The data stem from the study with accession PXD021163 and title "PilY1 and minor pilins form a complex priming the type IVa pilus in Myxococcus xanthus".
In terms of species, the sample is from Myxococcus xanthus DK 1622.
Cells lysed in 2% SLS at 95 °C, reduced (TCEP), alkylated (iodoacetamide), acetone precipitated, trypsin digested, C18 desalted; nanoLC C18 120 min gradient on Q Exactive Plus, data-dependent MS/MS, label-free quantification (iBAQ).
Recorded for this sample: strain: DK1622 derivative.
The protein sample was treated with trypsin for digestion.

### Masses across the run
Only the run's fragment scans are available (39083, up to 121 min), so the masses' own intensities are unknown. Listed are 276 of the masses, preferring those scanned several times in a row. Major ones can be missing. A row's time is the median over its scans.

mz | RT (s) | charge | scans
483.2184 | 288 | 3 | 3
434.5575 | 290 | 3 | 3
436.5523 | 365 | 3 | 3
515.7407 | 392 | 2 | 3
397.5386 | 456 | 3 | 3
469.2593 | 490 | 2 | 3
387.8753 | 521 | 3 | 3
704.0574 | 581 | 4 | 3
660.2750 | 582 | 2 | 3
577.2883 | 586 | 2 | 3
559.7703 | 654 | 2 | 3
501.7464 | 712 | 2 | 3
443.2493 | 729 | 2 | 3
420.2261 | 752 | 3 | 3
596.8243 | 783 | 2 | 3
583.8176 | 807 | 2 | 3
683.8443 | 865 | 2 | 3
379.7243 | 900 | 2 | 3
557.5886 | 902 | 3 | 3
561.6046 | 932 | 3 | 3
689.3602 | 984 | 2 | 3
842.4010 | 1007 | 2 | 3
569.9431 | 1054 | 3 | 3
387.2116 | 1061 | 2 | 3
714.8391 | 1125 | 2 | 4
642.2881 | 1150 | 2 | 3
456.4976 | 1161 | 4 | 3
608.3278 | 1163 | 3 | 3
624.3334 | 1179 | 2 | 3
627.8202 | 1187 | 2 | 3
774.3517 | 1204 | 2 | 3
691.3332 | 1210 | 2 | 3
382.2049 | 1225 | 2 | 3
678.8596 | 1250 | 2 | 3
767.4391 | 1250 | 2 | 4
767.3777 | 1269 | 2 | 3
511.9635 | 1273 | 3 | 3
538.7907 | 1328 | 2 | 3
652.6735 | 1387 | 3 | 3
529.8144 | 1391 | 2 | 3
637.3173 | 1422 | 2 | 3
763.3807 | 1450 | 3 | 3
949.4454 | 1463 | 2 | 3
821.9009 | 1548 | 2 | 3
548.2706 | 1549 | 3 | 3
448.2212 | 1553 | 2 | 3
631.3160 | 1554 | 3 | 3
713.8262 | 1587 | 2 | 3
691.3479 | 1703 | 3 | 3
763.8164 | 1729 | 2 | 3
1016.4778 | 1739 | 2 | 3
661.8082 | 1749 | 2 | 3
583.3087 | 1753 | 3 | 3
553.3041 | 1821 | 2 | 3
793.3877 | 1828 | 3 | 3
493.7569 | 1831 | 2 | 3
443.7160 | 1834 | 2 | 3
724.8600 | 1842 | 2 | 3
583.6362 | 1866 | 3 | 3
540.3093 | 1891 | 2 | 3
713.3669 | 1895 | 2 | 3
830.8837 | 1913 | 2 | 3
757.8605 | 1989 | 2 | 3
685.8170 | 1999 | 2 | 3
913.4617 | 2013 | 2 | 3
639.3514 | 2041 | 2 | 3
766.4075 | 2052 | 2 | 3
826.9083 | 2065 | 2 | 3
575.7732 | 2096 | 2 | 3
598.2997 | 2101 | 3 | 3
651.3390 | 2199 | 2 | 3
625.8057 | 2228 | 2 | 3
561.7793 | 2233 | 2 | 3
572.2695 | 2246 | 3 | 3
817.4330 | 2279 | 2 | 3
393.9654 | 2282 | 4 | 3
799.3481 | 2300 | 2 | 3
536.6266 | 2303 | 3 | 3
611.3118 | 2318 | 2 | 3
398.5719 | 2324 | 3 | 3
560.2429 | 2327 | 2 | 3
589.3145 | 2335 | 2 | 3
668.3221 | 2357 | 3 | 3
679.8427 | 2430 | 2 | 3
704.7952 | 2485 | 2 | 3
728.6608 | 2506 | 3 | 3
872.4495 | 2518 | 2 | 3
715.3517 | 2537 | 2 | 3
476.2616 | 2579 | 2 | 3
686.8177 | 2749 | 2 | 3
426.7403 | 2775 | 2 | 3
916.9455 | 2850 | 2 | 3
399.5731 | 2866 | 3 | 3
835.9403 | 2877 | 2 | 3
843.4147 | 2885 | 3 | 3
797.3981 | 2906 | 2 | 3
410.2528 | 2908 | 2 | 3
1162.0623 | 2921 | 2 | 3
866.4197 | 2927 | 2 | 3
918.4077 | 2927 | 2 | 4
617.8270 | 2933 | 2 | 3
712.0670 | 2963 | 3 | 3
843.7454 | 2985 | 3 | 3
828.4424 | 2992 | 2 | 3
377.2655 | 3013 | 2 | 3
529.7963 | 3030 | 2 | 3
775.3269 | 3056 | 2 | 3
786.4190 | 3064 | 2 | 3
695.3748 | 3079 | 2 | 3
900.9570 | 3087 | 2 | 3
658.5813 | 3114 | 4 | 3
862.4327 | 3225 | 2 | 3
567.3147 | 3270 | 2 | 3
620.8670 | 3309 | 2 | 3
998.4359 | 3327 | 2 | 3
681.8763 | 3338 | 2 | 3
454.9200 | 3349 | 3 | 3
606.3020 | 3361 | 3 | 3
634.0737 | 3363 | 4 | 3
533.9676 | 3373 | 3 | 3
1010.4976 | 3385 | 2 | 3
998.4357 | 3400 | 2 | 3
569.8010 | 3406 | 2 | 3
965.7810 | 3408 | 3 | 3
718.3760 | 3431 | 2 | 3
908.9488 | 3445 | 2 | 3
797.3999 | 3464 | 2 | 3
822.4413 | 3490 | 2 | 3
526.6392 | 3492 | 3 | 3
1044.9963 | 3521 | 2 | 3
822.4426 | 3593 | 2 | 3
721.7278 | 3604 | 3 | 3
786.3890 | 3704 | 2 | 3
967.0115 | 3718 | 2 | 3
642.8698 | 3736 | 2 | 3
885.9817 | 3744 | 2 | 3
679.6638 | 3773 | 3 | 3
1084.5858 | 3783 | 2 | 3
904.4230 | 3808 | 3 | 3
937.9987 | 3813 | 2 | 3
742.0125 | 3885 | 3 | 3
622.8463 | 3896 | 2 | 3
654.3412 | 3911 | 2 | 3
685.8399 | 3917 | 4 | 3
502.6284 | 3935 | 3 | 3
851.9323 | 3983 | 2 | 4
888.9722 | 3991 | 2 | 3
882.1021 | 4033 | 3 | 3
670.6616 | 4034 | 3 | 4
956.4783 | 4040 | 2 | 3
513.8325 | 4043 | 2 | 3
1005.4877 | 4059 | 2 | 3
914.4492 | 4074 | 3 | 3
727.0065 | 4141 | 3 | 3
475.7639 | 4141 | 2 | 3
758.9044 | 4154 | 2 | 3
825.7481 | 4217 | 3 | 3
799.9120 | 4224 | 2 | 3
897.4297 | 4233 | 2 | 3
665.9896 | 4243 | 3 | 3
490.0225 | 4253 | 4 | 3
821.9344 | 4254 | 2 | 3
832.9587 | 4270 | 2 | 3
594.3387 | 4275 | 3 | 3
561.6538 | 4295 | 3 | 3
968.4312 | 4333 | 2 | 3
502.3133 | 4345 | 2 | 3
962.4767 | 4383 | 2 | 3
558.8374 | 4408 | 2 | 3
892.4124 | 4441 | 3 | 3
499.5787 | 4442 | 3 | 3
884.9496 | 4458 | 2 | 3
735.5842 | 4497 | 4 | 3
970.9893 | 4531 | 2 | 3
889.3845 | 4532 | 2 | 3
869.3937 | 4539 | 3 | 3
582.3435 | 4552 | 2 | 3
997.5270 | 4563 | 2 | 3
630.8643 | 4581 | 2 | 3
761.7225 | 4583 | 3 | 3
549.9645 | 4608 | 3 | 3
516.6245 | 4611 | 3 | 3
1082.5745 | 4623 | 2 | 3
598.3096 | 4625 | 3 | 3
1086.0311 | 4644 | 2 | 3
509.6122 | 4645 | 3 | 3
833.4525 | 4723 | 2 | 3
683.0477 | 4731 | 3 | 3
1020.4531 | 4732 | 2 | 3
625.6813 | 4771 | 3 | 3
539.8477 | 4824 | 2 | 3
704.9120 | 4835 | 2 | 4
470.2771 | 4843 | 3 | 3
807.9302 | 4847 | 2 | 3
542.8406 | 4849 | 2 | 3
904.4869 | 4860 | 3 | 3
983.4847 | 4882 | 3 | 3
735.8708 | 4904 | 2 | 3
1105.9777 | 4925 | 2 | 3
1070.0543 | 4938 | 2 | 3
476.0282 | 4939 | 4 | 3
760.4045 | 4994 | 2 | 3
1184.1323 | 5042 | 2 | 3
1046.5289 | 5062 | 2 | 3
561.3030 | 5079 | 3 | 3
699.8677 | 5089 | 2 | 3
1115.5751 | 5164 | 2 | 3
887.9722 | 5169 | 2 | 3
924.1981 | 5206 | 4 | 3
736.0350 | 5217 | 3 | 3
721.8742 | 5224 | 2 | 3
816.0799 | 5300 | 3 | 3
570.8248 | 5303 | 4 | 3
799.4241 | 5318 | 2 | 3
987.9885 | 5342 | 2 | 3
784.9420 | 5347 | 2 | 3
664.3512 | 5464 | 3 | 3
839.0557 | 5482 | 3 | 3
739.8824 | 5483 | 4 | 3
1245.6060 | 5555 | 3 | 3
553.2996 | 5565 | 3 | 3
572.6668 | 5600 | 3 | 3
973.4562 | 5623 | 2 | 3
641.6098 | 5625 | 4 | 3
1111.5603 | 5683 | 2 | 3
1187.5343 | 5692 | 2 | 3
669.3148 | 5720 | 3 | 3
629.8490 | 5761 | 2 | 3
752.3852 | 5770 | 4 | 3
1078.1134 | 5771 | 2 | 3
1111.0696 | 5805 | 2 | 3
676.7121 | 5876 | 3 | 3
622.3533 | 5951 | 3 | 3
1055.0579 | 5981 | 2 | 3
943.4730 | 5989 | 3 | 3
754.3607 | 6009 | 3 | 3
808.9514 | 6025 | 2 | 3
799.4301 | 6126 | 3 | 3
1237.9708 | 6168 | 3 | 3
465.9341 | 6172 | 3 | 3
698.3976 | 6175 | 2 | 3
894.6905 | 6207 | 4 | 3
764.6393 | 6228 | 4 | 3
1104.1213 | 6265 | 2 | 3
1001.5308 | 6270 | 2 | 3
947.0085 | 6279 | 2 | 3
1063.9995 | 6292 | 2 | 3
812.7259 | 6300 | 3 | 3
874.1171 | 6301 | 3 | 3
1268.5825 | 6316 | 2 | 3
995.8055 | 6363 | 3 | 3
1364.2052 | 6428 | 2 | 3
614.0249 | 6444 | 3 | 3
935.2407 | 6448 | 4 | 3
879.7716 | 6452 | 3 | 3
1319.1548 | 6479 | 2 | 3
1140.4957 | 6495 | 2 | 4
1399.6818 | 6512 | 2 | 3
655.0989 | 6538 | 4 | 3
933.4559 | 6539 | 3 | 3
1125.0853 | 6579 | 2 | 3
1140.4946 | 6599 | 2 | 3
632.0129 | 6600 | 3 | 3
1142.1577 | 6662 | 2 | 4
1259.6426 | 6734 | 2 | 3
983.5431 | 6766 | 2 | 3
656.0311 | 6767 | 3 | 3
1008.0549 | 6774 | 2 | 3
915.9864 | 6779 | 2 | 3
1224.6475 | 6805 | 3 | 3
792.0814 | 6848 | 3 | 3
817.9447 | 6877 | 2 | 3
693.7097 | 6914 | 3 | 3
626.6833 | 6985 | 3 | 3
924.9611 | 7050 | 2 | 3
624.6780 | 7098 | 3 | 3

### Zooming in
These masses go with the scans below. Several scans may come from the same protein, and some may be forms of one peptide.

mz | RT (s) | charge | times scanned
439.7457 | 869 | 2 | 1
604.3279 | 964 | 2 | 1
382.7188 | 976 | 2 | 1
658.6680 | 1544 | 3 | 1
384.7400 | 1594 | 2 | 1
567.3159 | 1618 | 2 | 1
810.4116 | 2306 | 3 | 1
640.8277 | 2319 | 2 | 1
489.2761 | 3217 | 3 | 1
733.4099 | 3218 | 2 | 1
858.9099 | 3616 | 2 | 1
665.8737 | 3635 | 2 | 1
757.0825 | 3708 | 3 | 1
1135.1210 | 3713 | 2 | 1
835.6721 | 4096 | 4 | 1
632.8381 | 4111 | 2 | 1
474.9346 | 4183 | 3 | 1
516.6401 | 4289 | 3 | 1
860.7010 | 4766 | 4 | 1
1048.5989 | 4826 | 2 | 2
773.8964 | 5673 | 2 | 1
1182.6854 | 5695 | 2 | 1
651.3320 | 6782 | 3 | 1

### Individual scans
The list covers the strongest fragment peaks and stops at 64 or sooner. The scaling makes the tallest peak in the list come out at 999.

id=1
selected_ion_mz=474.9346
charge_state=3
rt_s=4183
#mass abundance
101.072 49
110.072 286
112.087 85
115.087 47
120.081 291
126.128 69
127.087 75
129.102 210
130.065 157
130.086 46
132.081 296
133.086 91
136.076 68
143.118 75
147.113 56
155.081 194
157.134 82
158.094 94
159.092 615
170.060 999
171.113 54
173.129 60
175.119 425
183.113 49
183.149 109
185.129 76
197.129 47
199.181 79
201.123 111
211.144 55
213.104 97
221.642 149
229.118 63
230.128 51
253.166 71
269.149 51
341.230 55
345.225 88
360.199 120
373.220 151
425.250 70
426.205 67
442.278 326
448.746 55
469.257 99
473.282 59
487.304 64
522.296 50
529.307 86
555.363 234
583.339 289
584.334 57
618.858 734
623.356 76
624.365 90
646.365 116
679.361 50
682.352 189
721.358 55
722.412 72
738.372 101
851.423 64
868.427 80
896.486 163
Peaks accounted for: 618.858 is y11++ | 159.092 is immonium W | 175.119 is y1 | 442.278 is y4 | 583.339 is y10++ | 555.363 is y5 | 896.486 is y8 | 221.642 is y4++ | 469.257 is precursor-NH3+++ | 158.094 is y1-NH3 | 624.365 is b5 | 345.225 is y3 | 112.087 is immonium R-NH3 | 868.427 is b7 | 425.250 is y4-NH3 | 426.205 is b7-NH3++ | 341.230 is internal ALR | 448.746 is y8++ | 230.128 is a2
Call: WALRPEDLPGLR
Assignment confidence: very strong
From: UDP-3-O-(3-hydroxymyristoyl) glucosamine N-acyltransferase (MXAN_7120, Q1CWJ0)

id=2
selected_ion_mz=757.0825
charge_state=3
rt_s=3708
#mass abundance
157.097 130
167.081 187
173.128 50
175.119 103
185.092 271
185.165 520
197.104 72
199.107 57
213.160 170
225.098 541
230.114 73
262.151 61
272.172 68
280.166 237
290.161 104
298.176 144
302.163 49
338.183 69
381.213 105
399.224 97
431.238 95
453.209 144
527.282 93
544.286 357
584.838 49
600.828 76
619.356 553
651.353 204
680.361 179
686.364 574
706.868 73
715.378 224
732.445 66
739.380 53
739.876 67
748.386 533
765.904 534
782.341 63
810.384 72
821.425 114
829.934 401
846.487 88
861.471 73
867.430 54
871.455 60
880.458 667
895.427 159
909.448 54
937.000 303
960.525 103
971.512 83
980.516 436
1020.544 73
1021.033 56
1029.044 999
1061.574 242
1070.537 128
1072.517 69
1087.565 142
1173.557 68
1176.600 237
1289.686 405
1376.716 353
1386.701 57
Peaks accounted for: 1029.044 is y19++ | 880.458 is y16++ | 686.364 is y19+++ | 765.904 is y14++ | 185.165 is a2 | 980.516 is y18++ | 829.934 is y15++ | 544.286 is y10++ | 937.000 is y17++ | 185.092 is internal PS | 280.166 is internal PSL-H2O | 715.378 is y13++ | 651.353 is y12++ | 167.081 is internal PS-H2O | 213.160 is b2 | 298.176 is internal PSL | 1087.565 is y10 | 157.097 is internal PS-CO | 1070.537 is y10-NH3 | 821.425 is y15-NH3++ | 175.119 is y1 | 399.224 is internal PSLT | 431.238 is y8++ | 527.282 is internal PSLTQ | 971.512 is y18-H2O++ | 600.828 is y11++ | 230.114 is internal TQ | 861.471 is y8 | 706.868 is y13-NH3++ | 272.172 is y2 | 871.455 is y16-H2O++
Call: LVPSLTQTQTIPEGTGAFRPR
Assignment confidence: very strong
From: Polyketide synthase type I (MXAN_4300, Q1D4E8)

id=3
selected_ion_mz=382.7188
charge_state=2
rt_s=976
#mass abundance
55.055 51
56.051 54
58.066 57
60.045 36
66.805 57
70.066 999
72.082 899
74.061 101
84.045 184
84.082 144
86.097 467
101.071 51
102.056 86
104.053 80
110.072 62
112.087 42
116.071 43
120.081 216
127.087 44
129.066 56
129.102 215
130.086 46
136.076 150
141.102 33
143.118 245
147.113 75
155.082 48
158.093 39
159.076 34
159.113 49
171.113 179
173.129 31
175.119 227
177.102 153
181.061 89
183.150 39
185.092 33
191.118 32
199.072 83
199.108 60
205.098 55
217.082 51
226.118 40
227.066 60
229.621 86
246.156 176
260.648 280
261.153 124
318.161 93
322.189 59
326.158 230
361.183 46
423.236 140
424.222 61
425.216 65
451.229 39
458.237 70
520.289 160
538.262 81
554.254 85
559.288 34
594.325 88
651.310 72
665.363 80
Peaks accounted for: 72.082 is immonium V | 86.097 is immonium L/I | 143.118 is a2 | 129.102 is y1-H2O | 171.113 is b2 | 136.076 is immonium Y | 84.082 is immonium K-NH3 | 261.153 is y2 | 594.325 is y5 | 665.363 is y6 | 147.113 is y1 | 424.222 is y3 | 130.086 is y1-NH3
Call: VAGLYNK
Assignment confidence: very strong
From: Uncharacterized protein (MXAN_0371, Q1DFC8)

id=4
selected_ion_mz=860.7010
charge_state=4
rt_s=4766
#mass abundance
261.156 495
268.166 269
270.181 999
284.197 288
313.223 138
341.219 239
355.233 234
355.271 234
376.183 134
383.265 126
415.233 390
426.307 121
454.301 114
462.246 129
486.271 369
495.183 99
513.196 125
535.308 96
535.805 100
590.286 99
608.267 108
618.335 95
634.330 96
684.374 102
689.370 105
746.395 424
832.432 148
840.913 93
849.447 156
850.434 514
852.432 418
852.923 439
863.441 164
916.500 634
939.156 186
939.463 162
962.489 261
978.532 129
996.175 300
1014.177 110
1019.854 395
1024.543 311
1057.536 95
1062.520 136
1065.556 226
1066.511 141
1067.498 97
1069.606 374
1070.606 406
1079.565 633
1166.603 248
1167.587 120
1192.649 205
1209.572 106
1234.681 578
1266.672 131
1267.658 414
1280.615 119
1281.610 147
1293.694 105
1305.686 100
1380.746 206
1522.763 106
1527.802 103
Peaks accounted for: no ion series assigned
Call: not identified

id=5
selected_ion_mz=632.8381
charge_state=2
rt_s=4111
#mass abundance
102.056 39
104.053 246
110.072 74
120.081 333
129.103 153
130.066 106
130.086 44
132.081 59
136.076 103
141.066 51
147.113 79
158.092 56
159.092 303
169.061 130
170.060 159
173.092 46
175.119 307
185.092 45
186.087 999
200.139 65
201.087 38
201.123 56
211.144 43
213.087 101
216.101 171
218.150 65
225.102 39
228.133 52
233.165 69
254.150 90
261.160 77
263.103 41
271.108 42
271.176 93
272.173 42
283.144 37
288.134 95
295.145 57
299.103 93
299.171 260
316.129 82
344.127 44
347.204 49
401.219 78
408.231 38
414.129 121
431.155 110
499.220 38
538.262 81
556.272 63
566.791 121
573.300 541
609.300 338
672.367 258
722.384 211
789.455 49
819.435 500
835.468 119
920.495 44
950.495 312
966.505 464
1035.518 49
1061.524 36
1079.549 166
Peaks accounted for: 186.087 is b2 | 573.300 is y5 | 819.435 is y7 | 966.505 is y8 | 120.081 is immonium F | 175.119 is y1 | 299.171 is b3 | 672.367 is y6 | 169.061 is b2-NH3 | 271.176 is a3 | 401.219 is y7-H2O++ | 261.160 is internal IF | 233.165 is internal IF-CO | 200.139 is internal NI-CO | 556.272 is y5-NH3 | 295.145 is internal FF | 158.092 is a2 | 228.133 is internal NI | 347.204 is y3 | 173.092 is internal TA | 102.056 is immonium E | 408.231 is internal IFF
Call: ANIFFVPETAR
Assignment confidence: very strong
From: Iron-sulfur cluster-binding protein, Rieske family (MXAN_6489, Q1CYB2)

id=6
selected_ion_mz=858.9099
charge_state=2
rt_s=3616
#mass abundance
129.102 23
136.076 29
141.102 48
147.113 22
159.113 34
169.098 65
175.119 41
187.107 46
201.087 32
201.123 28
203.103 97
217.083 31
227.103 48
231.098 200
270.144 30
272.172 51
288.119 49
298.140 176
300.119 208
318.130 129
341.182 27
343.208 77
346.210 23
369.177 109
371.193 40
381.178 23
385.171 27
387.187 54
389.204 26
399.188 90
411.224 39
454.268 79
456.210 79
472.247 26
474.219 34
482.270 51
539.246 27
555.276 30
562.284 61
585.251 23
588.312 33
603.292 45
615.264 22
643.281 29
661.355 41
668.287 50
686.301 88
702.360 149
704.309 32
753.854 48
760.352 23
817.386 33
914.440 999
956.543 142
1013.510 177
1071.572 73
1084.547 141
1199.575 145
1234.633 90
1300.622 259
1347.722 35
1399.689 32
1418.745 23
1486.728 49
Peaks accounted for: 914.440 is y8 | 1300.622 is y12 | 300.119 is b3-H2O | 231.098 is b2 | 1013.510 is y9 | 298.140 is internal EAP | 702.360 is y6 | 1199.575 is y11 | 1084.547 is y10 | 318.130 is b3 | 203.103 is a2 | 399.188 is b4-H2O | 686.301 is b7-H2O | 343.208 is y3 | 169.098 is internal AP | 387.187 is internal VTDA | 272.172 is y2 | 288.119 is internal TDA | 1486.728 is y14 | 141.102 is internal AP-CO | 187.107 is internal SV | 603.292 is y5 | 175.119 is y1 | 411.224 is internal VPDV | 159.113 is internal SV-CO | 817.386 is y7 | 201.087 is internal EA | 1399.689 is y13 | 704.309 is b7 | 217.083 is internal ES | 201.123 is internal VT | 472.247 is y4 | 615.264 is b6-H2O
Call: TESVTDAVPDVMEAPR
Assignment confidence: very strong
From: Polyketide synthase type I (MXAN_4300, Q1D4E8)

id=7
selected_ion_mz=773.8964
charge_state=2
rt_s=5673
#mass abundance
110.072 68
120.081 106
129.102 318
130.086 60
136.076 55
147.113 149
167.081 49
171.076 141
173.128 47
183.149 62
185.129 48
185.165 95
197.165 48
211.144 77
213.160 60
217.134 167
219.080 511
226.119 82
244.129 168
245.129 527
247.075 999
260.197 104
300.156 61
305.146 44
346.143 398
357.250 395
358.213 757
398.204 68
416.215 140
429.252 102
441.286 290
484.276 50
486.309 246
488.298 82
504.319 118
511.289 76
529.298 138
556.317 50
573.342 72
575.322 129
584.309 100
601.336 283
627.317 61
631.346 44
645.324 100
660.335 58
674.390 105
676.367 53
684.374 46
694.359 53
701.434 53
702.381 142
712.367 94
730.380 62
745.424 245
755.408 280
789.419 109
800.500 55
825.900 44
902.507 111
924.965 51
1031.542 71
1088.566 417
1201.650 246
Peaks accounted for: 247.075 is b2 | 219.080 is a2 | 1088.566 is y10 | 346.143 is b3 | 357.250 is y3 | 129.102 is y1-H2O | 1201.650 is y11 | 147.113 is y1 | 575.322 is y5 | 902.507 is y8 | 789.419 is y7 | 674.390 is y6 | 260.197 is y2 | 185.165 is internal VL-CO | 211.144 is internal PL | 1031.542 is y9 | 183.149 is internal PL-CO | 300.156 is internal LGE | 130.086 is y1-NH3 | 213.160 is internal VL
Call: DMVLGELDVSMPLK
Assignment confidence: very strong
From: Polyketide synthase type I (MXAN_4300, Q1D4E8)

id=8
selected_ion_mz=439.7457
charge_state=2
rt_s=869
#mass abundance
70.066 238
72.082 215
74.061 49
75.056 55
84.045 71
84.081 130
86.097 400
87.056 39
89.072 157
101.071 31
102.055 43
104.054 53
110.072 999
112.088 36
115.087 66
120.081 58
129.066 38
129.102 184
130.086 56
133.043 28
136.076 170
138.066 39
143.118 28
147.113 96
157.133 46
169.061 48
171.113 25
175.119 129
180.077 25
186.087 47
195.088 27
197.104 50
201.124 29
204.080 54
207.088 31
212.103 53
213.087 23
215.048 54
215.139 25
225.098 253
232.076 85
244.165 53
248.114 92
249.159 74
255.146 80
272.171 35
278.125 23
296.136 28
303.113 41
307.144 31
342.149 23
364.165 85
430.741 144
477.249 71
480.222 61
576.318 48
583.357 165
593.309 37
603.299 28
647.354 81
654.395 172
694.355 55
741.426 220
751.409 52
Peaks accounted for: 110.072 is immonium H | 86.097 is immonium L/I | 225.098 is b2 | 70.066 is immonium P | 741.426 is y7 | 654.395 is y6 | 583.357 is y5 | 430.741 is precursor-H2O++ | 175.119 is y1 | 255.146 is y2-NH3 | 197.104 is a2 | 74.061 is immonium T | 112.088 is immonium R-NH3 | 272.171 is y2 | 207.088 is b2-H2O | 296.136 is b3 | 215.139 is internal TL | 278.125 is b3-H2O
Call: HSAPTLPR
Assignment confidence: very strong
From: Polyketide synthase type I (MXAN_4300, Q1D4E8)
Another precursor seems to contribute: AC[Carbamidomethyl]AVIGC[Carbamidomethyl]K (2+), giving 147.113 is y1 | 232.076 is b2 | 303.113 is b3 | 307.144 is y2 | 364.165 is y3 | 477.249 is y4 | 576.318 is y5 | 647.354 is y6

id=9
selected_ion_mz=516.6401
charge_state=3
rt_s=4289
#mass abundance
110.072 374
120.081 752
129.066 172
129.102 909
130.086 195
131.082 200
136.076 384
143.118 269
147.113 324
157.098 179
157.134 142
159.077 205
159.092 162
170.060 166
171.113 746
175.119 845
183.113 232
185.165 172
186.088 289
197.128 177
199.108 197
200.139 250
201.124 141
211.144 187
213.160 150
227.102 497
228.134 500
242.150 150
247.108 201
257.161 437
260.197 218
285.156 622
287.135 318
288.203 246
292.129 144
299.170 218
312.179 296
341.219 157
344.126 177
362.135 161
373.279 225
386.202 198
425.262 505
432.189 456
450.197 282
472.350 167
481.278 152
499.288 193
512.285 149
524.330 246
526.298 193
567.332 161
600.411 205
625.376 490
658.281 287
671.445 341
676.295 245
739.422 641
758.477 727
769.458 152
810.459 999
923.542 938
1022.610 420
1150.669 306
Peaks accounted for: 810.459 is y7 | 175.119 is y1 | 171.113 is b2 | 739.422 is y6 | 285.156 is internal GVQ | 425.262 is y3 | 228.134 is internal AGV | 1022.610 is y9 | 110.072 is immonium H | 287.135 is internal ANT | 1150.669 is y10 | 312.179 is y2 | 186.088 is internal GAG | 143.118 is a2 | 524.330 is y4 | 299.170 is b4 | 386.202 is internal ANTV | 526.298 is b6 | 341.219 is internal QVL | 242.150 is b3
Call: IGAGVQVLANTVLHR
Assignment confidence: very strong
From: UDP-3-O-(3-hydroxymyristoyl) glucosamine N-acyltransferase (MXAN_7120, Q1CWJ0)
Another precursor seems to contribute: QYSAPEISAQVLLK (3+), giving 147.113 is y1 | 260.197 is y2 | 292.129 is b2 | 373.279 is y3 | 450.197 is b4 | 472.350 is y4 | 600.411 is y5 | 671.445 is y6 | 676.295 is b6 | 758.477 is y7

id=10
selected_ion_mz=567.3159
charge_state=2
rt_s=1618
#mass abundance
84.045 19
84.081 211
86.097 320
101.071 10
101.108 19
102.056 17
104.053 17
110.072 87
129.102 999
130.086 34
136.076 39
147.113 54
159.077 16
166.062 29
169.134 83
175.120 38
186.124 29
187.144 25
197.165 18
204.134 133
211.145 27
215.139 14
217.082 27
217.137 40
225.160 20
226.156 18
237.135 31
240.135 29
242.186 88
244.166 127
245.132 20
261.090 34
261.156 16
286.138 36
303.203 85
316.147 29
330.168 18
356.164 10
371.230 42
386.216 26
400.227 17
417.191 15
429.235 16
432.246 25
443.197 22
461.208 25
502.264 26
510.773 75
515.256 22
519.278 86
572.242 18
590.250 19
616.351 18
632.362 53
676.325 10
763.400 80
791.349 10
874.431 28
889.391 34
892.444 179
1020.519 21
Peaks accounted for: 129.102 is y1-H2O | 86.097 is immonium L/I | 84.081 is immonium K-NH3 | 892.444 is y8 | 204.134 is y2 | 242.186 is b2 | 519.278 is y5 | 303.203 is y3 | 763.400 is y7 | 510.773 is y9++ | 147.113 is y1 | 632.362 is y6 | 371.230 is b3 | 286.138 is internal EVG | 130.086 is y1-NH3 | 186.124 is y2-H2O | 874.431 is y8-H2O | 502.264 is b4 | 432.246 is y4 | 461.208 is internal EMIS | 225.160 is b2-NH3 | 84.045 is immonium E-H2O | 101.108 is immonium K | 330.168 is internal ISE | 102.056 is immonium E | 104.053 is immonium M | 429.235 is internal ISEV
Call: LKEMISEVGK
Assignment confidence: very strong
From: Polyketide synthase type I (MXAN_4300, Q1D4E8)

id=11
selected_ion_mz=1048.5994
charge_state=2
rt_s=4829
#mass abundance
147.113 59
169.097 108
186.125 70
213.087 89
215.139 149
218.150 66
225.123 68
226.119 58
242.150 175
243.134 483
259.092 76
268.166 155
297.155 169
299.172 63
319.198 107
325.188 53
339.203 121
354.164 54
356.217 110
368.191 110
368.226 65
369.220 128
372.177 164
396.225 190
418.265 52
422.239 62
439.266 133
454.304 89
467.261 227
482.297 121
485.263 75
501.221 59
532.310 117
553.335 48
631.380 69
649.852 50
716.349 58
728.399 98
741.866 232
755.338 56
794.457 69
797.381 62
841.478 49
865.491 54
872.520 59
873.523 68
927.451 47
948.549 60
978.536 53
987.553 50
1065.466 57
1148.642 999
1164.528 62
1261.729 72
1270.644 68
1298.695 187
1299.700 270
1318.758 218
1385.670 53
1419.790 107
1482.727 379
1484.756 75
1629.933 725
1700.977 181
Peaks accounted for: 1148.642 is y12 | 1629.933 is y17 | 467.261 is b6 | 1318.758 is y14 | 396.225 is b5 | 1700.977 is y18 | 242.150 is internal AVA | 297.155 is b4 | 268.166 is internal PAV | 439.266 is a6 | 369.220 is y3 | 339.203 is internal APAV | 482.297 is internal PLTGI | 1419.790 is y15 | 1261.729 is y13 | 794.457 is y8 | 948.549 is b11 | 226.119 is b3 | 865.491 is y9 | 325.188 is internal PVAG
Call: GAPAVAPLTGIPSVAPVAGTPPR
Assignment confidence: very strong
From: Uncharacterized protein (MXAN_0371, Q1DFC8)
Another precursor seems to contribute: LELEEPDYEHIFYVTAK (2+), giving 147.113 is y1 | 218.150 is y2 | 243.134 is b2 | 319.198 is y3 | 356.217 is b3 | 418.265 is y4 | 485.263 is b4 | 728.399 is y6 | 841.478 is y7 | 978.536 is y8 | 1270.644 is y10 | 1385.670 is y11 | 1482.727 is y12

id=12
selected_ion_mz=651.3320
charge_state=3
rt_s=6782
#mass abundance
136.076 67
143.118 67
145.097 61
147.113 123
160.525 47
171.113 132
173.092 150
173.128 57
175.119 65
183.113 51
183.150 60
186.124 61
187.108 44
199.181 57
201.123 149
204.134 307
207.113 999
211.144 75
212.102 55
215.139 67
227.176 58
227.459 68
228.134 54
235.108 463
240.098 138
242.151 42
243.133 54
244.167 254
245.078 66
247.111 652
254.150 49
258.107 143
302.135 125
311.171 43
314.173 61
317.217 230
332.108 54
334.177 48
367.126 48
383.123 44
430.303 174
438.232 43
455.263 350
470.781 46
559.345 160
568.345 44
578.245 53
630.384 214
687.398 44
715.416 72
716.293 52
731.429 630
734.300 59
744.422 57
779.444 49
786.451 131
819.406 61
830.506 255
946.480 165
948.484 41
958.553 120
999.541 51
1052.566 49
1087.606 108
Peaks accounted for: 207.113 is a2 | 731.429 is y7 | 235.108 is b2 | 204.134 is y2 | 830.506 is y8 | 317.217 is y3 | 630.384 is y6 | 430.303 is y4 | 559.345 is y5 | 173.092 is internal TA | 201.123 is internal SI | 258.107 is internal EQ | 240.098 is internal EQ-H2O | 171.113 is internal LG | 302.135 is internal TAE | 147.113 is y1 | 958.553 is y9 | 1087.606 is y10 | 143.118 is internal LG-CO | 215.139 is internal IE-CO | 245.078 is internal DE | 314.173 is internal AEL | 186.124 is y2-H2O | 145.097 is internal TA-CO | 734.300 is b7-H2O | 227.176 is internal LL | 199.181 is internal LL-CO | 173.128 is internal SI-CO | 332.108 is internal DES | 228.134 is internal QV | 243.133 is internal IE | 578.245 is b5 | 183.113 is internal SI-H2O | 334.177 is b3 | 470.781 is y9-H2O++ | 187.108 is y2-NH3
Call: SFVDESSIEQVTAELLGK
Assignment confidence: very strong
From: Polyketide synthase type I (MXAN_4300, Q1D4E8)

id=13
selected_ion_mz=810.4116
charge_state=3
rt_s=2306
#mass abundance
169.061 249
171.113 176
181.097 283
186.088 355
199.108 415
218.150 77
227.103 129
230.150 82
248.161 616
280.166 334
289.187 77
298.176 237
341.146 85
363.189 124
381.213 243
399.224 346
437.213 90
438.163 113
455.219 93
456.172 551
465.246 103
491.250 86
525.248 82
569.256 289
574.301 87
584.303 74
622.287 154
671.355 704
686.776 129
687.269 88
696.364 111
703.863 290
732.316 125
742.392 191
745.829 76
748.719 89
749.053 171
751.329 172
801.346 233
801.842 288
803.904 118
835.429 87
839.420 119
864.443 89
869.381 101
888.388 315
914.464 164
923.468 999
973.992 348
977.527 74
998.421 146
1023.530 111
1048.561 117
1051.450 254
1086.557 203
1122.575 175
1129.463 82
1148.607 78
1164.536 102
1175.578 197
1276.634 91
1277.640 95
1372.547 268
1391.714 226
Peaks accounted for: 923.468 is y21++ | 671.355 is y7 | 186.088 is b2 | 973.992 is y22++ | 399.224 is internal PTVT | 280.166 is internal PTV-H2O | 169.061 is b2-NH3 | 298.176 is internal PTV | 1391.714 is y15 | 1086.557 is y12 | 742.392 is y8 | 1122.575 is y25++ | 749.053 is y25+++ isotope | 914.464 is y21-H2O++ | 363.189 is y8-NH3++ | 839.420 is y19++ | 803.904 is y18++ | 696.364 is y15++ | 1023.530 is y23++ | 465.246 is b5-H2O | 1277.640 is y14-NH3 | 748.719 is y25+++ | 574.301 is y6 | 525.248 is internal PPGMAA | 218.150 is y2 | 289.187 is y3 | 584.303 is b6
Call: GQPTVTPAAGGTPAHGTSVAPPGMAAK
Assignment confidence: very strong
From: Uncharacterized protein (MXAN_0371, Q1DFC8)

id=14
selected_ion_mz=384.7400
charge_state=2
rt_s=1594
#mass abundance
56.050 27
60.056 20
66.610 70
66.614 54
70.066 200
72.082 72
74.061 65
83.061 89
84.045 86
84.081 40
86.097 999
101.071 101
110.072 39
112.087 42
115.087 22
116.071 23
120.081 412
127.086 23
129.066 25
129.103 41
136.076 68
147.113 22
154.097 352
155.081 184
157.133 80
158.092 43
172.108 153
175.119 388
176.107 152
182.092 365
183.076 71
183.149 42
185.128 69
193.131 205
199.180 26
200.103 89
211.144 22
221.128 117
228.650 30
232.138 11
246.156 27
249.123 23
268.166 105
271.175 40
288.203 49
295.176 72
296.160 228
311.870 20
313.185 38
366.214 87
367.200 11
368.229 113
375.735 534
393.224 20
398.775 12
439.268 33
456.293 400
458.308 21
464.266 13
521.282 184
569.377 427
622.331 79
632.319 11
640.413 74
Peaks accounted for: 86.097 is immonium L/I | 375.735 is precursor-H2O++ | 569.377 is y5 | 456.293 is y4 | 175.119 is y1 | 182.092 is b2-H2O | 296.160 is b3-NH3 | 70.066 is immonium P | 172.108 is a2 | 368.229 is y3-NH3 | 101.071 is a1 | 200.103 is b2 | 366.214 is b4-H2O | 84.045 is immonium Q-NH3 | 157.133 is internal AL-CO | 640.413 is y6 | 295.176 is b3-H2O | 183.076 is b2-NH3 | 185.128 is internal AL | 288.203 is y2 | 158.092 is y1-NH3 | 112.087 is immonium R-NH3 | 183.149 is internal PL-CO | 271.175 is y2-NH3 | 313.185 is b3 | 439.268 is y4-NH3 | 228.650 is y4++ | 211.144 is internal PL | 367.200 is b4-NH3
Call: QALAPLR
Assignment confidence: very strong
From: Polyketide synthase type I (MXAN_4300, Q1D4E8)

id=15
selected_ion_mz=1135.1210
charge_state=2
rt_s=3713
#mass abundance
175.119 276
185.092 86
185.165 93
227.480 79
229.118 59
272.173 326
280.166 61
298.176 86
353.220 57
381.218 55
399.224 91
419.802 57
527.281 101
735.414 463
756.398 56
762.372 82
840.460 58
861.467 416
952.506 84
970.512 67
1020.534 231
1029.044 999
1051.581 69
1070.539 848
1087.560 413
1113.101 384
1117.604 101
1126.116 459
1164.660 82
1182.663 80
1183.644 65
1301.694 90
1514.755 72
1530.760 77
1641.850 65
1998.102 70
Same neutral mass as scan 2, at another charge and at about the same time. Recurring here: scan 2's y1, y2, y8, y10 and y19++.
Peaks accounted for: 1029.044 is y19++ | 1070.539 is y10-NH3 | 1126.116 is precursor-H2O++ | 861.467 is y8 | 1087.560 is y10 | 272.173 is y2 | 175.119 is y1 | 1020.534 is y19-NH3++ | 527.281 is internal PSLTQ | 185.165 is a2 | 399.224 is internal PSLT | 1301.694 is y12 | 185.092 is internal PS | 298.176 is internal PSL | 1164.660 is b11-H2O | 1182.663 is b11 | 1051.581 is b10-H2O | 1641.850 is y15-NH3 | 280.166 is internal PSL-H2O
Call: LVPSLTQTQTIPEGTGAFRPR
Assignment confidence: strong
From: Polyketide synthase type I (MXAN_4300, Q1D4E8)

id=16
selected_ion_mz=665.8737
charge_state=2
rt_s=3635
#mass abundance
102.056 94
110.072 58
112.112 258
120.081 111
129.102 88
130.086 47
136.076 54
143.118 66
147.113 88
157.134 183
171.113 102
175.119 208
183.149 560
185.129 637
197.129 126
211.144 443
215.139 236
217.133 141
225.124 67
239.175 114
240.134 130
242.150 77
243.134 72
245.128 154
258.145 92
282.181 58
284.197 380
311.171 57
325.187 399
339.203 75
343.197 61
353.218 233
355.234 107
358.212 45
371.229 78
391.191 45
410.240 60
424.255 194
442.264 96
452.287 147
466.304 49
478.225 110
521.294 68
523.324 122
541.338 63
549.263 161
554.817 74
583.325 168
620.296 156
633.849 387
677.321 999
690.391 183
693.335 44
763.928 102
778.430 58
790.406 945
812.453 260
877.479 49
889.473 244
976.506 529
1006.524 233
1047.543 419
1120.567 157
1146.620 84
Peaks accounted for: 677.321 is y7 | 790.406 is y8 | 185.129 is b2 | 976.506 is y10 | 1047.543 is y11 | 284.197 is b3 | 889.473 is y9 | 175.119 is y1 | 424.255 is b5-H2O | 157.134 is a2 | 549.263 is y5 | 620.296 is y6 | 240.134 is internal VAS-H2O | 523.324 is b6-H2O | 478.225 is y4 | 355.234 is b4 | 171.113 is internal AV | 442.264 is b5 | 102.056 is immonium E | 258.145 is internal VAS | 1146.620 is y12 | 371.229 is internal ASVL | 242.150 is internal AVA | 143.118 is internal AV-CO | 541.338 is b6 | 391.191 is y3
Call: LAVASVLGAASSER
Assignment confidence: very strong
From: Polyketide synthase type I (MXAN_4300, Q1D4E8)

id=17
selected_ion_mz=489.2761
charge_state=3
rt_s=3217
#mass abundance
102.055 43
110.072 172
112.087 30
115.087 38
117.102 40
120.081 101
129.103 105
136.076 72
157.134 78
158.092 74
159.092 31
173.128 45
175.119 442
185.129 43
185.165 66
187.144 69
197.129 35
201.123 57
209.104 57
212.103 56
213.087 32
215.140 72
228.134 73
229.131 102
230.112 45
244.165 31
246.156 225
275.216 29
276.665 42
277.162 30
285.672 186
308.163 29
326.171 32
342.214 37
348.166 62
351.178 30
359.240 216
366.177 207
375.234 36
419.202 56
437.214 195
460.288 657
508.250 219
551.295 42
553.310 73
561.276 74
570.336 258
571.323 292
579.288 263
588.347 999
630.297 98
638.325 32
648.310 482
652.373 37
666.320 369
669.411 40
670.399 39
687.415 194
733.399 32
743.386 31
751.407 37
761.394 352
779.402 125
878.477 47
Peaks accounted for: 588.347 is y5 | 460.288 is y4 | 648.310 is b7-H2O | 175.119 is y1 | 666.320 is b7 | 761.394 is b8-H2O | 571.323 is y5-NH3 | 579.288 is b6 | 570.336 is y5-H2O | 246.156 is y2 | 508.250 is b5 | 359.240 is y3 | 366.177 is b3 | 437.214 is b4 | 687.415 is y6 | 285.672 is y5-H2O++ | 110.072 is immonium H | 779.402 is b8 | 229.131 is y2-NH3 | 157.134 is internal LA-CO | 158.092 is y1-NH3 | 561.276 is b6-H2O | 228.134 is internal VQ | 215.140 is internal TL | 187.144 is internal TL-CO | 348.166 is b3-H2O | 209.104 is internal HA | 201.123 is a2 | 212.103 is internal QT-H2O | 419.202 is b4-H2O | 878.477 is b9 | 230.112 is internal QT | 102.055 is a1 | 185.129 is internal LA | 551.295 is a6 | 669.411 is y6-H2O | 751.407 is a8 | 342.214 is y3-NH3 | 197.129 is internal TL-H2O | 638.325 is a7 | 351.178 is internal HAAA | 112.087 is immonium R-NH3
Call: EVHAAASLVQTLAR
Assignment confidence: very strong
From: Polyketide synthase type I (MXAN_4300, Q1D4E8)

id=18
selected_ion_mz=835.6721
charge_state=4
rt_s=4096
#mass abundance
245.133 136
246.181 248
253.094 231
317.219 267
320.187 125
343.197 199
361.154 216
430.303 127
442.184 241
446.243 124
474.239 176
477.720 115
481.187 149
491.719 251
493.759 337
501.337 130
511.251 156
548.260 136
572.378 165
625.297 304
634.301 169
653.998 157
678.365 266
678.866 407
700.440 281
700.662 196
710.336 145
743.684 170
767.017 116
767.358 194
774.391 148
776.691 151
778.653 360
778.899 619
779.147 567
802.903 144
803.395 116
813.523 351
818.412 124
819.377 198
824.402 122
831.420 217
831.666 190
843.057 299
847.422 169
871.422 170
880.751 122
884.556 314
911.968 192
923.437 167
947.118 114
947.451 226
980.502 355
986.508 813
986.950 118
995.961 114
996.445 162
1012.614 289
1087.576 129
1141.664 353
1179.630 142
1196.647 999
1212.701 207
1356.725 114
Peaks accounted for: no ion series assigned
Call: unidentified

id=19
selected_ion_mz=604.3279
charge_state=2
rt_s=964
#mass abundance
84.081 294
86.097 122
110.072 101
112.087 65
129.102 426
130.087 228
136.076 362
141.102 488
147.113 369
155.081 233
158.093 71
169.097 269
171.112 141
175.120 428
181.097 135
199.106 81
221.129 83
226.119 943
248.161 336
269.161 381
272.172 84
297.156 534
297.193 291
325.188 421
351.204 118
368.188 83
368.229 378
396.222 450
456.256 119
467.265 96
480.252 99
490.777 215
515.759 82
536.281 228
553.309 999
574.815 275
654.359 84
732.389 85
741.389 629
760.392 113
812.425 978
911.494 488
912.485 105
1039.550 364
Peaks accounted for: 553.309 is y5 | 812.425 is y8 | 226.119 is b3 | 741.389 is y7 | 297.156 is b4 | 141.102 is a2 | 911.494 is y9 | 396.222 is b5 | 175.120 is y1 | 325.188 is internal PGAV | 269.161 is a4 | 368.229 is a5 | 1039.550 is y11 | 169.097 is b2 | 155.081 is internal PG | 536.281 is b7-H2O | 171.112 is internal AV | 181.097 is internal TP-H2O | 456.256 is y4 | 467.265 is b6 | 654.359 is y6 | 199.106 is internal TP | 158.093 is y1-NH3 | 112.087 is immonium R-NH3
Call: APGAVASTPPPSR
Assignment confidence: very strong
From: Uncharacterized protein (MXAN_0371, Q1DFC8)

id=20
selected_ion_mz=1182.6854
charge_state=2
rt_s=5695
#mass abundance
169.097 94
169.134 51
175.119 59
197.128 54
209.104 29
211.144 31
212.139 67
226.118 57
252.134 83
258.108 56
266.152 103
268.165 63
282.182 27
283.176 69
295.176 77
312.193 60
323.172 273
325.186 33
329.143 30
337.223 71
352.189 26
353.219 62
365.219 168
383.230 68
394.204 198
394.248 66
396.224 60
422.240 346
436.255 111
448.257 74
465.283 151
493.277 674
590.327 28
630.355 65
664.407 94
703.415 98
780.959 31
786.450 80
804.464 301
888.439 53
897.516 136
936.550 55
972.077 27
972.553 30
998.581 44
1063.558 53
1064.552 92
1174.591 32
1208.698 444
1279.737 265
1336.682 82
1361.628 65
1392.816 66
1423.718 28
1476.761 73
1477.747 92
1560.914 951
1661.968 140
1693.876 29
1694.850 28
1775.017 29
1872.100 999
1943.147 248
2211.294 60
Peaks accounted for: 1872.100 is y19 | 1560.914 is y16 | 493.277 is b6 | 1208.698 is y12 | 422.240 is b5 | 804.464 is b9 | 323.172 is b4 | 1279.737 is y13 | 1943.147 is y20 | 365.219 is internal PPAV | 465.283 is a6 | 1661.968 is y17 | 897.516 is y9 | 436.255 is internal PPAVA | 266.152 is internal PPA | 703.415 is b8 | 169.097 is internal PA | 252.134 is b3 | 786.450 is b9-H2O | 295.176 is a4 | 383.230 is internal APLT | 394.248 is a5 | 1392.816 is y14 | 630.355 is y6 | 268.165 is internal PAV | 353.219 is internal PAIA | 312.193 is internal PLT | 175.119 is y1 | 936.550 is y19++ | 325.186 is internal PAVG | 780.959 is y16++ | 211.144 is internal PL | 972.553 is b11 | 590.327 is b7 | 282.182 is internal APL | 972.077 is y20++
Call: GPPAVAPLTPAIAPLTPAVGSTPLR
Assignment confidence: very strong
From: Uncharacterized protein (MXAN_0371, Q1DFC8)

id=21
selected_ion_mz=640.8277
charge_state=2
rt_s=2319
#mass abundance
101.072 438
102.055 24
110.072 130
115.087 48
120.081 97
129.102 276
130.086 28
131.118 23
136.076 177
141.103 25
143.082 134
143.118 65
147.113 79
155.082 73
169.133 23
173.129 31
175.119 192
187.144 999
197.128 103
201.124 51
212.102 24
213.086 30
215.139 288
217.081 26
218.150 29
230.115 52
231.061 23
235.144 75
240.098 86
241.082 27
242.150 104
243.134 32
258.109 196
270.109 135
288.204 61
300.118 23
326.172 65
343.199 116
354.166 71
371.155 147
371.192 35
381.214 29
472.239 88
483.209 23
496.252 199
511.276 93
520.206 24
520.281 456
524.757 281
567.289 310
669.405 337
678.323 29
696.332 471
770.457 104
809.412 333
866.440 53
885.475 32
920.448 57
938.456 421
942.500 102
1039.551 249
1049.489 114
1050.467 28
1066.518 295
Peaks accounted for: 187.144 is a2 | 696.332 is y6 | 101.072 is immonium Q | 938.456 is y8 | 809.412 is y7 | 567.289 is y5 | 1066.518 is y9 | 215.139 is b2 | 524.757 is y9-H2O++ | 496.252 is y4 | 258.109 is internal QE | 175.119 is y1 | 136.076 is immonium Y | 343.199 is b3 | 1049.489 is y9-NH3 | 242.150 is internal LQ | 197.128 is b2-H2O | 472.239 is b4 | 240.098 is internal QE-H2O | 326.172 is b3-NH3 | 920.448 is y8-H2O | 230.115 is internal AGT | 371.192 is internal LQE | 243.134 is internal EI | 678.323 is y6-H2O | 102.055 is immonium E | 212.102 is internal AGT-H2O
Call: TLQEIEAGTYR
Assignment confidence: very strong
From: Uncharacterized protein (MXAN_0371, Q1DFC8)

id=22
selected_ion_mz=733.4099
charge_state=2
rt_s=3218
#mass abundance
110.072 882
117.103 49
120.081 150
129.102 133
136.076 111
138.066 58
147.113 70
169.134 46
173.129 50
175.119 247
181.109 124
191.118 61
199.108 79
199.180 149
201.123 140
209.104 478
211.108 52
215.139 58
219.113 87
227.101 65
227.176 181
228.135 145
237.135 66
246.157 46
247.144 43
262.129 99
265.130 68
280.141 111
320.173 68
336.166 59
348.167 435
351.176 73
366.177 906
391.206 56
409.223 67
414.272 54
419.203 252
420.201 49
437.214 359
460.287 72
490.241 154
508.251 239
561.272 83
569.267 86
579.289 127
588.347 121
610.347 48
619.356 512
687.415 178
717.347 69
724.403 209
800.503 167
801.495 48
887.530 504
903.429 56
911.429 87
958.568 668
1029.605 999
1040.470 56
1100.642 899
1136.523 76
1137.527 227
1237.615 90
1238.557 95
Same neutral mass as scan 17, in a different charge state and at about the same time. The peaks in common include scan 17's b4, b5, b6, y1, y2, y4, y5 and y6.
Peaks accounted for: 1029.605 is y10 | 366.177 is b3 | 1100.642 is y11 | 110.072 is immonium H | 958.568 is y9 | 619.356 is y12++ | 887.530 is y8 | 209.104 is internal HA | 348.167 is b3-H2O | 437.214 is b4 | 419.203 is b4-H2O | 175.119 is y1 | 508.251 is b5 | 724.403 is precursor-H2O++ | 687.415 is y6 | 800.503 is y7 | 490.241 is b5-H2O | 228.135 is internal VQ | 201.123 is a2 | 579.289 is b6 | 181.109 is internal HA-CO | 588.347 is y5 | 280.141 is internal HAA | 351.176 is internal HAAA | 460.287 is y4 | 237.135 is internal VH | 215.139 is internal TL | 211.108 is b2-H2O | 610.347 is y12-H2O++ | 246.157 is y2
Call: EVHAAASLVQTLAR
Assignment confidence: very strong
From: Polyketide synthase type I (MXAN_4300, Q1D4E8)

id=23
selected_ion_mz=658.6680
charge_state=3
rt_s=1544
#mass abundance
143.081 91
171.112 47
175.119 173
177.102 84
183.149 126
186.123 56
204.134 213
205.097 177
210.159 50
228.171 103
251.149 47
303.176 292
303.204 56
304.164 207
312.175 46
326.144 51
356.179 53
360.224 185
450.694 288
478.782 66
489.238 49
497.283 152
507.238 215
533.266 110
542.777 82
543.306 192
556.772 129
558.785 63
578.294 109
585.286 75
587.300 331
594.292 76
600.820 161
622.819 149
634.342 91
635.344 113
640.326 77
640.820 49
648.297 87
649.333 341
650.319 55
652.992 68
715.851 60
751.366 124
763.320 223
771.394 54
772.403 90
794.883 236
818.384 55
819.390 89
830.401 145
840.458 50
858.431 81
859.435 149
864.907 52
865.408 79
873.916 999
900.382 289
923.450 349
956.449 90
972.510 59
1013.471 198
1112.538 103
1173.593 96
Peaks accounted for: 873.916 is y16++ | 923.450 is y17++ | 649.333 is y11-H2O++ | 303.176 is y2 | 794.883 is y14++ | 543.306 is y9++ | 175.119 is y1 | 600.820 is y10++ | 830.401 is y15++ | 751.366 is y13++ | 228.171 is b2 | 865.408 is y16-NH3++ | 652.992 is precursor-NH3+++ | 478.782 is y8++ | 715.851 is y12++ | 864.907 is y16-H2O++ | 210.159 is b2-H2O | 489.238 is y4
Call: KVSASADDDEVVLRGEQR
Assignment confidence: very strong
From: Polyketide synthase type I (MXAN_4300, Q1D4E8)
Another precursor seems to contribute: GFVLHDDTEQR (2+), giving 205.097 is b2 | 304.164 is b3 | 533.266 is y4 | 648.297 is y5 | 763.320 is y6 | 900.382 is y7 | 1013.471 is y8 | 1112.538 is y9

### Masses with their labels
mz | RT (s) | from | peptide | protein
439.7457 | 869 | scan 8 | HSAPTLPR | Polyketide synthase type I (Q1D4E8)
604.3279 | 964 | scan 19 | APGAVASTPPPSR | Uncharacterized protein (Q1DFC8)
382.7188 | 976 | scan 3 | VAGLYNK | Uncharacterized protein (Q1DFC8)
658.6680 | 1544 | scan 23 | KVSASADDDEVVLRGEQR | Polyketide synthase type I (Q1D4E8)
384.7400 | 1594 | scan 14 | QALAPLR | Polyketide synthase type I (Q1D4E8)
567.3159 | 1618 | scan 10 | LKEMISEVGK | Polyketide synthase type I (Q1D4E8)
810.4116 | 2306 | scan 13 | GQPTVTPAAGGTPAHGTSVAPPGMAAK | Uncharacterized protein (Q1DFC8)
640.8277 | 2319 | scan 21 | TLQEIEAGTYR | Uncharacterized protein (Q1DFC8)
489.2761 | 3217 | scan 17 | EVHAAASLVQTLAR | Polyketide synthase type I (Q1D4E8)
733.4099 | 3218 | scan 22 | EVHAAASLVQTLAR | Polyketide synthase type I (Q1D4E8)
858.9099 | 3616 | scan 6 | TESVTDAVPDVMEAPR | Polyketide synthase type I (Q1D4E8)
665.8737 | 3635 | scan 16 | LAVASVLGAASSER | Polyketide synthase type I (Q1D4E8)
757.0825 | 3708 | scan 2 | LVPSLTQTQTIPEGTGAFRPR | Polyketide synthase type I (Q1D4E8)
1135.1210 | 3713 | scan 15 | LVPSLTQTQTIPEGTGAFRPR | Polyketide synthase type I (Q1D4E8)
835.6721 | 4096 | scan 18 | unknown | -
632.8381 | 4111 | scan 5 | ANIFFVPETAR | Iron-sulfur cluster-binding protein, Rieske family (Q1CYB2)
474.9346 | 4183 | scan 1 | WALRPEDLPGLR | UDP-3-O-(3-hydroxymyristoyl) glucosamine N-acyltransferase (Q1CWJ0)
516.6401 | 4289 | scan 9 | IGAGVQVLANTVLHR | UDP-3-O-(3-hydroxymyristoyl) glucosamine N-acyltransferase (Q1CWJ0)
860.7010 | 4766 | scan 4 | unknown | -
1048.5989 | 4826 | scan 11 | GAPAVAPLTGIPSVAPVAGTPPR | Uncharacterized protein (Q1DFC8)
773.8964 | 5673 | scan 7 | DMVLGELDVSMPLK | Polyketide synthase type I (Q1D4E8)
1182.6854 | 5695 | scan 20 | GPPAVAPLTPAIAPLTPAVGSTPLR | Uncharacterized protein (Q1DFC8)
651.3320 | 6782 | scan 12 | SFVDESSIEQVTAELLGK | Polyketide synthase type I (Q1D4E8)

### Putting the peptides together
- Scans 1 and 9: 2 peptides of UDP-3-O-(3-hydroxymyristoyl) glucosamine N-acyltransferase (MXAN_7120, Q1CWJ0). These scans cover residues 238-252 and 339-350 of its 353 residues.
- Scans 2, 6, 7, 8, 10, 12, 14, 15, 16, 17, 22 and 23: 10 peptides of Polyketide synthase type I (MXAN_4300, Q1D4E8). These scans cover residues 928-949, 1010-1048, 1092-1098, 1296-1311, 1333-1342 and 1369-1414 of its 1422 residues.
- Scans 3, 11, 13, 19, 20 and 21: 6 peptides of Uncharacterized protein (MXAN_0371, Q1DFC8). These scans cover residues 87-93, 104-114 and 184-271 of its 405 residues.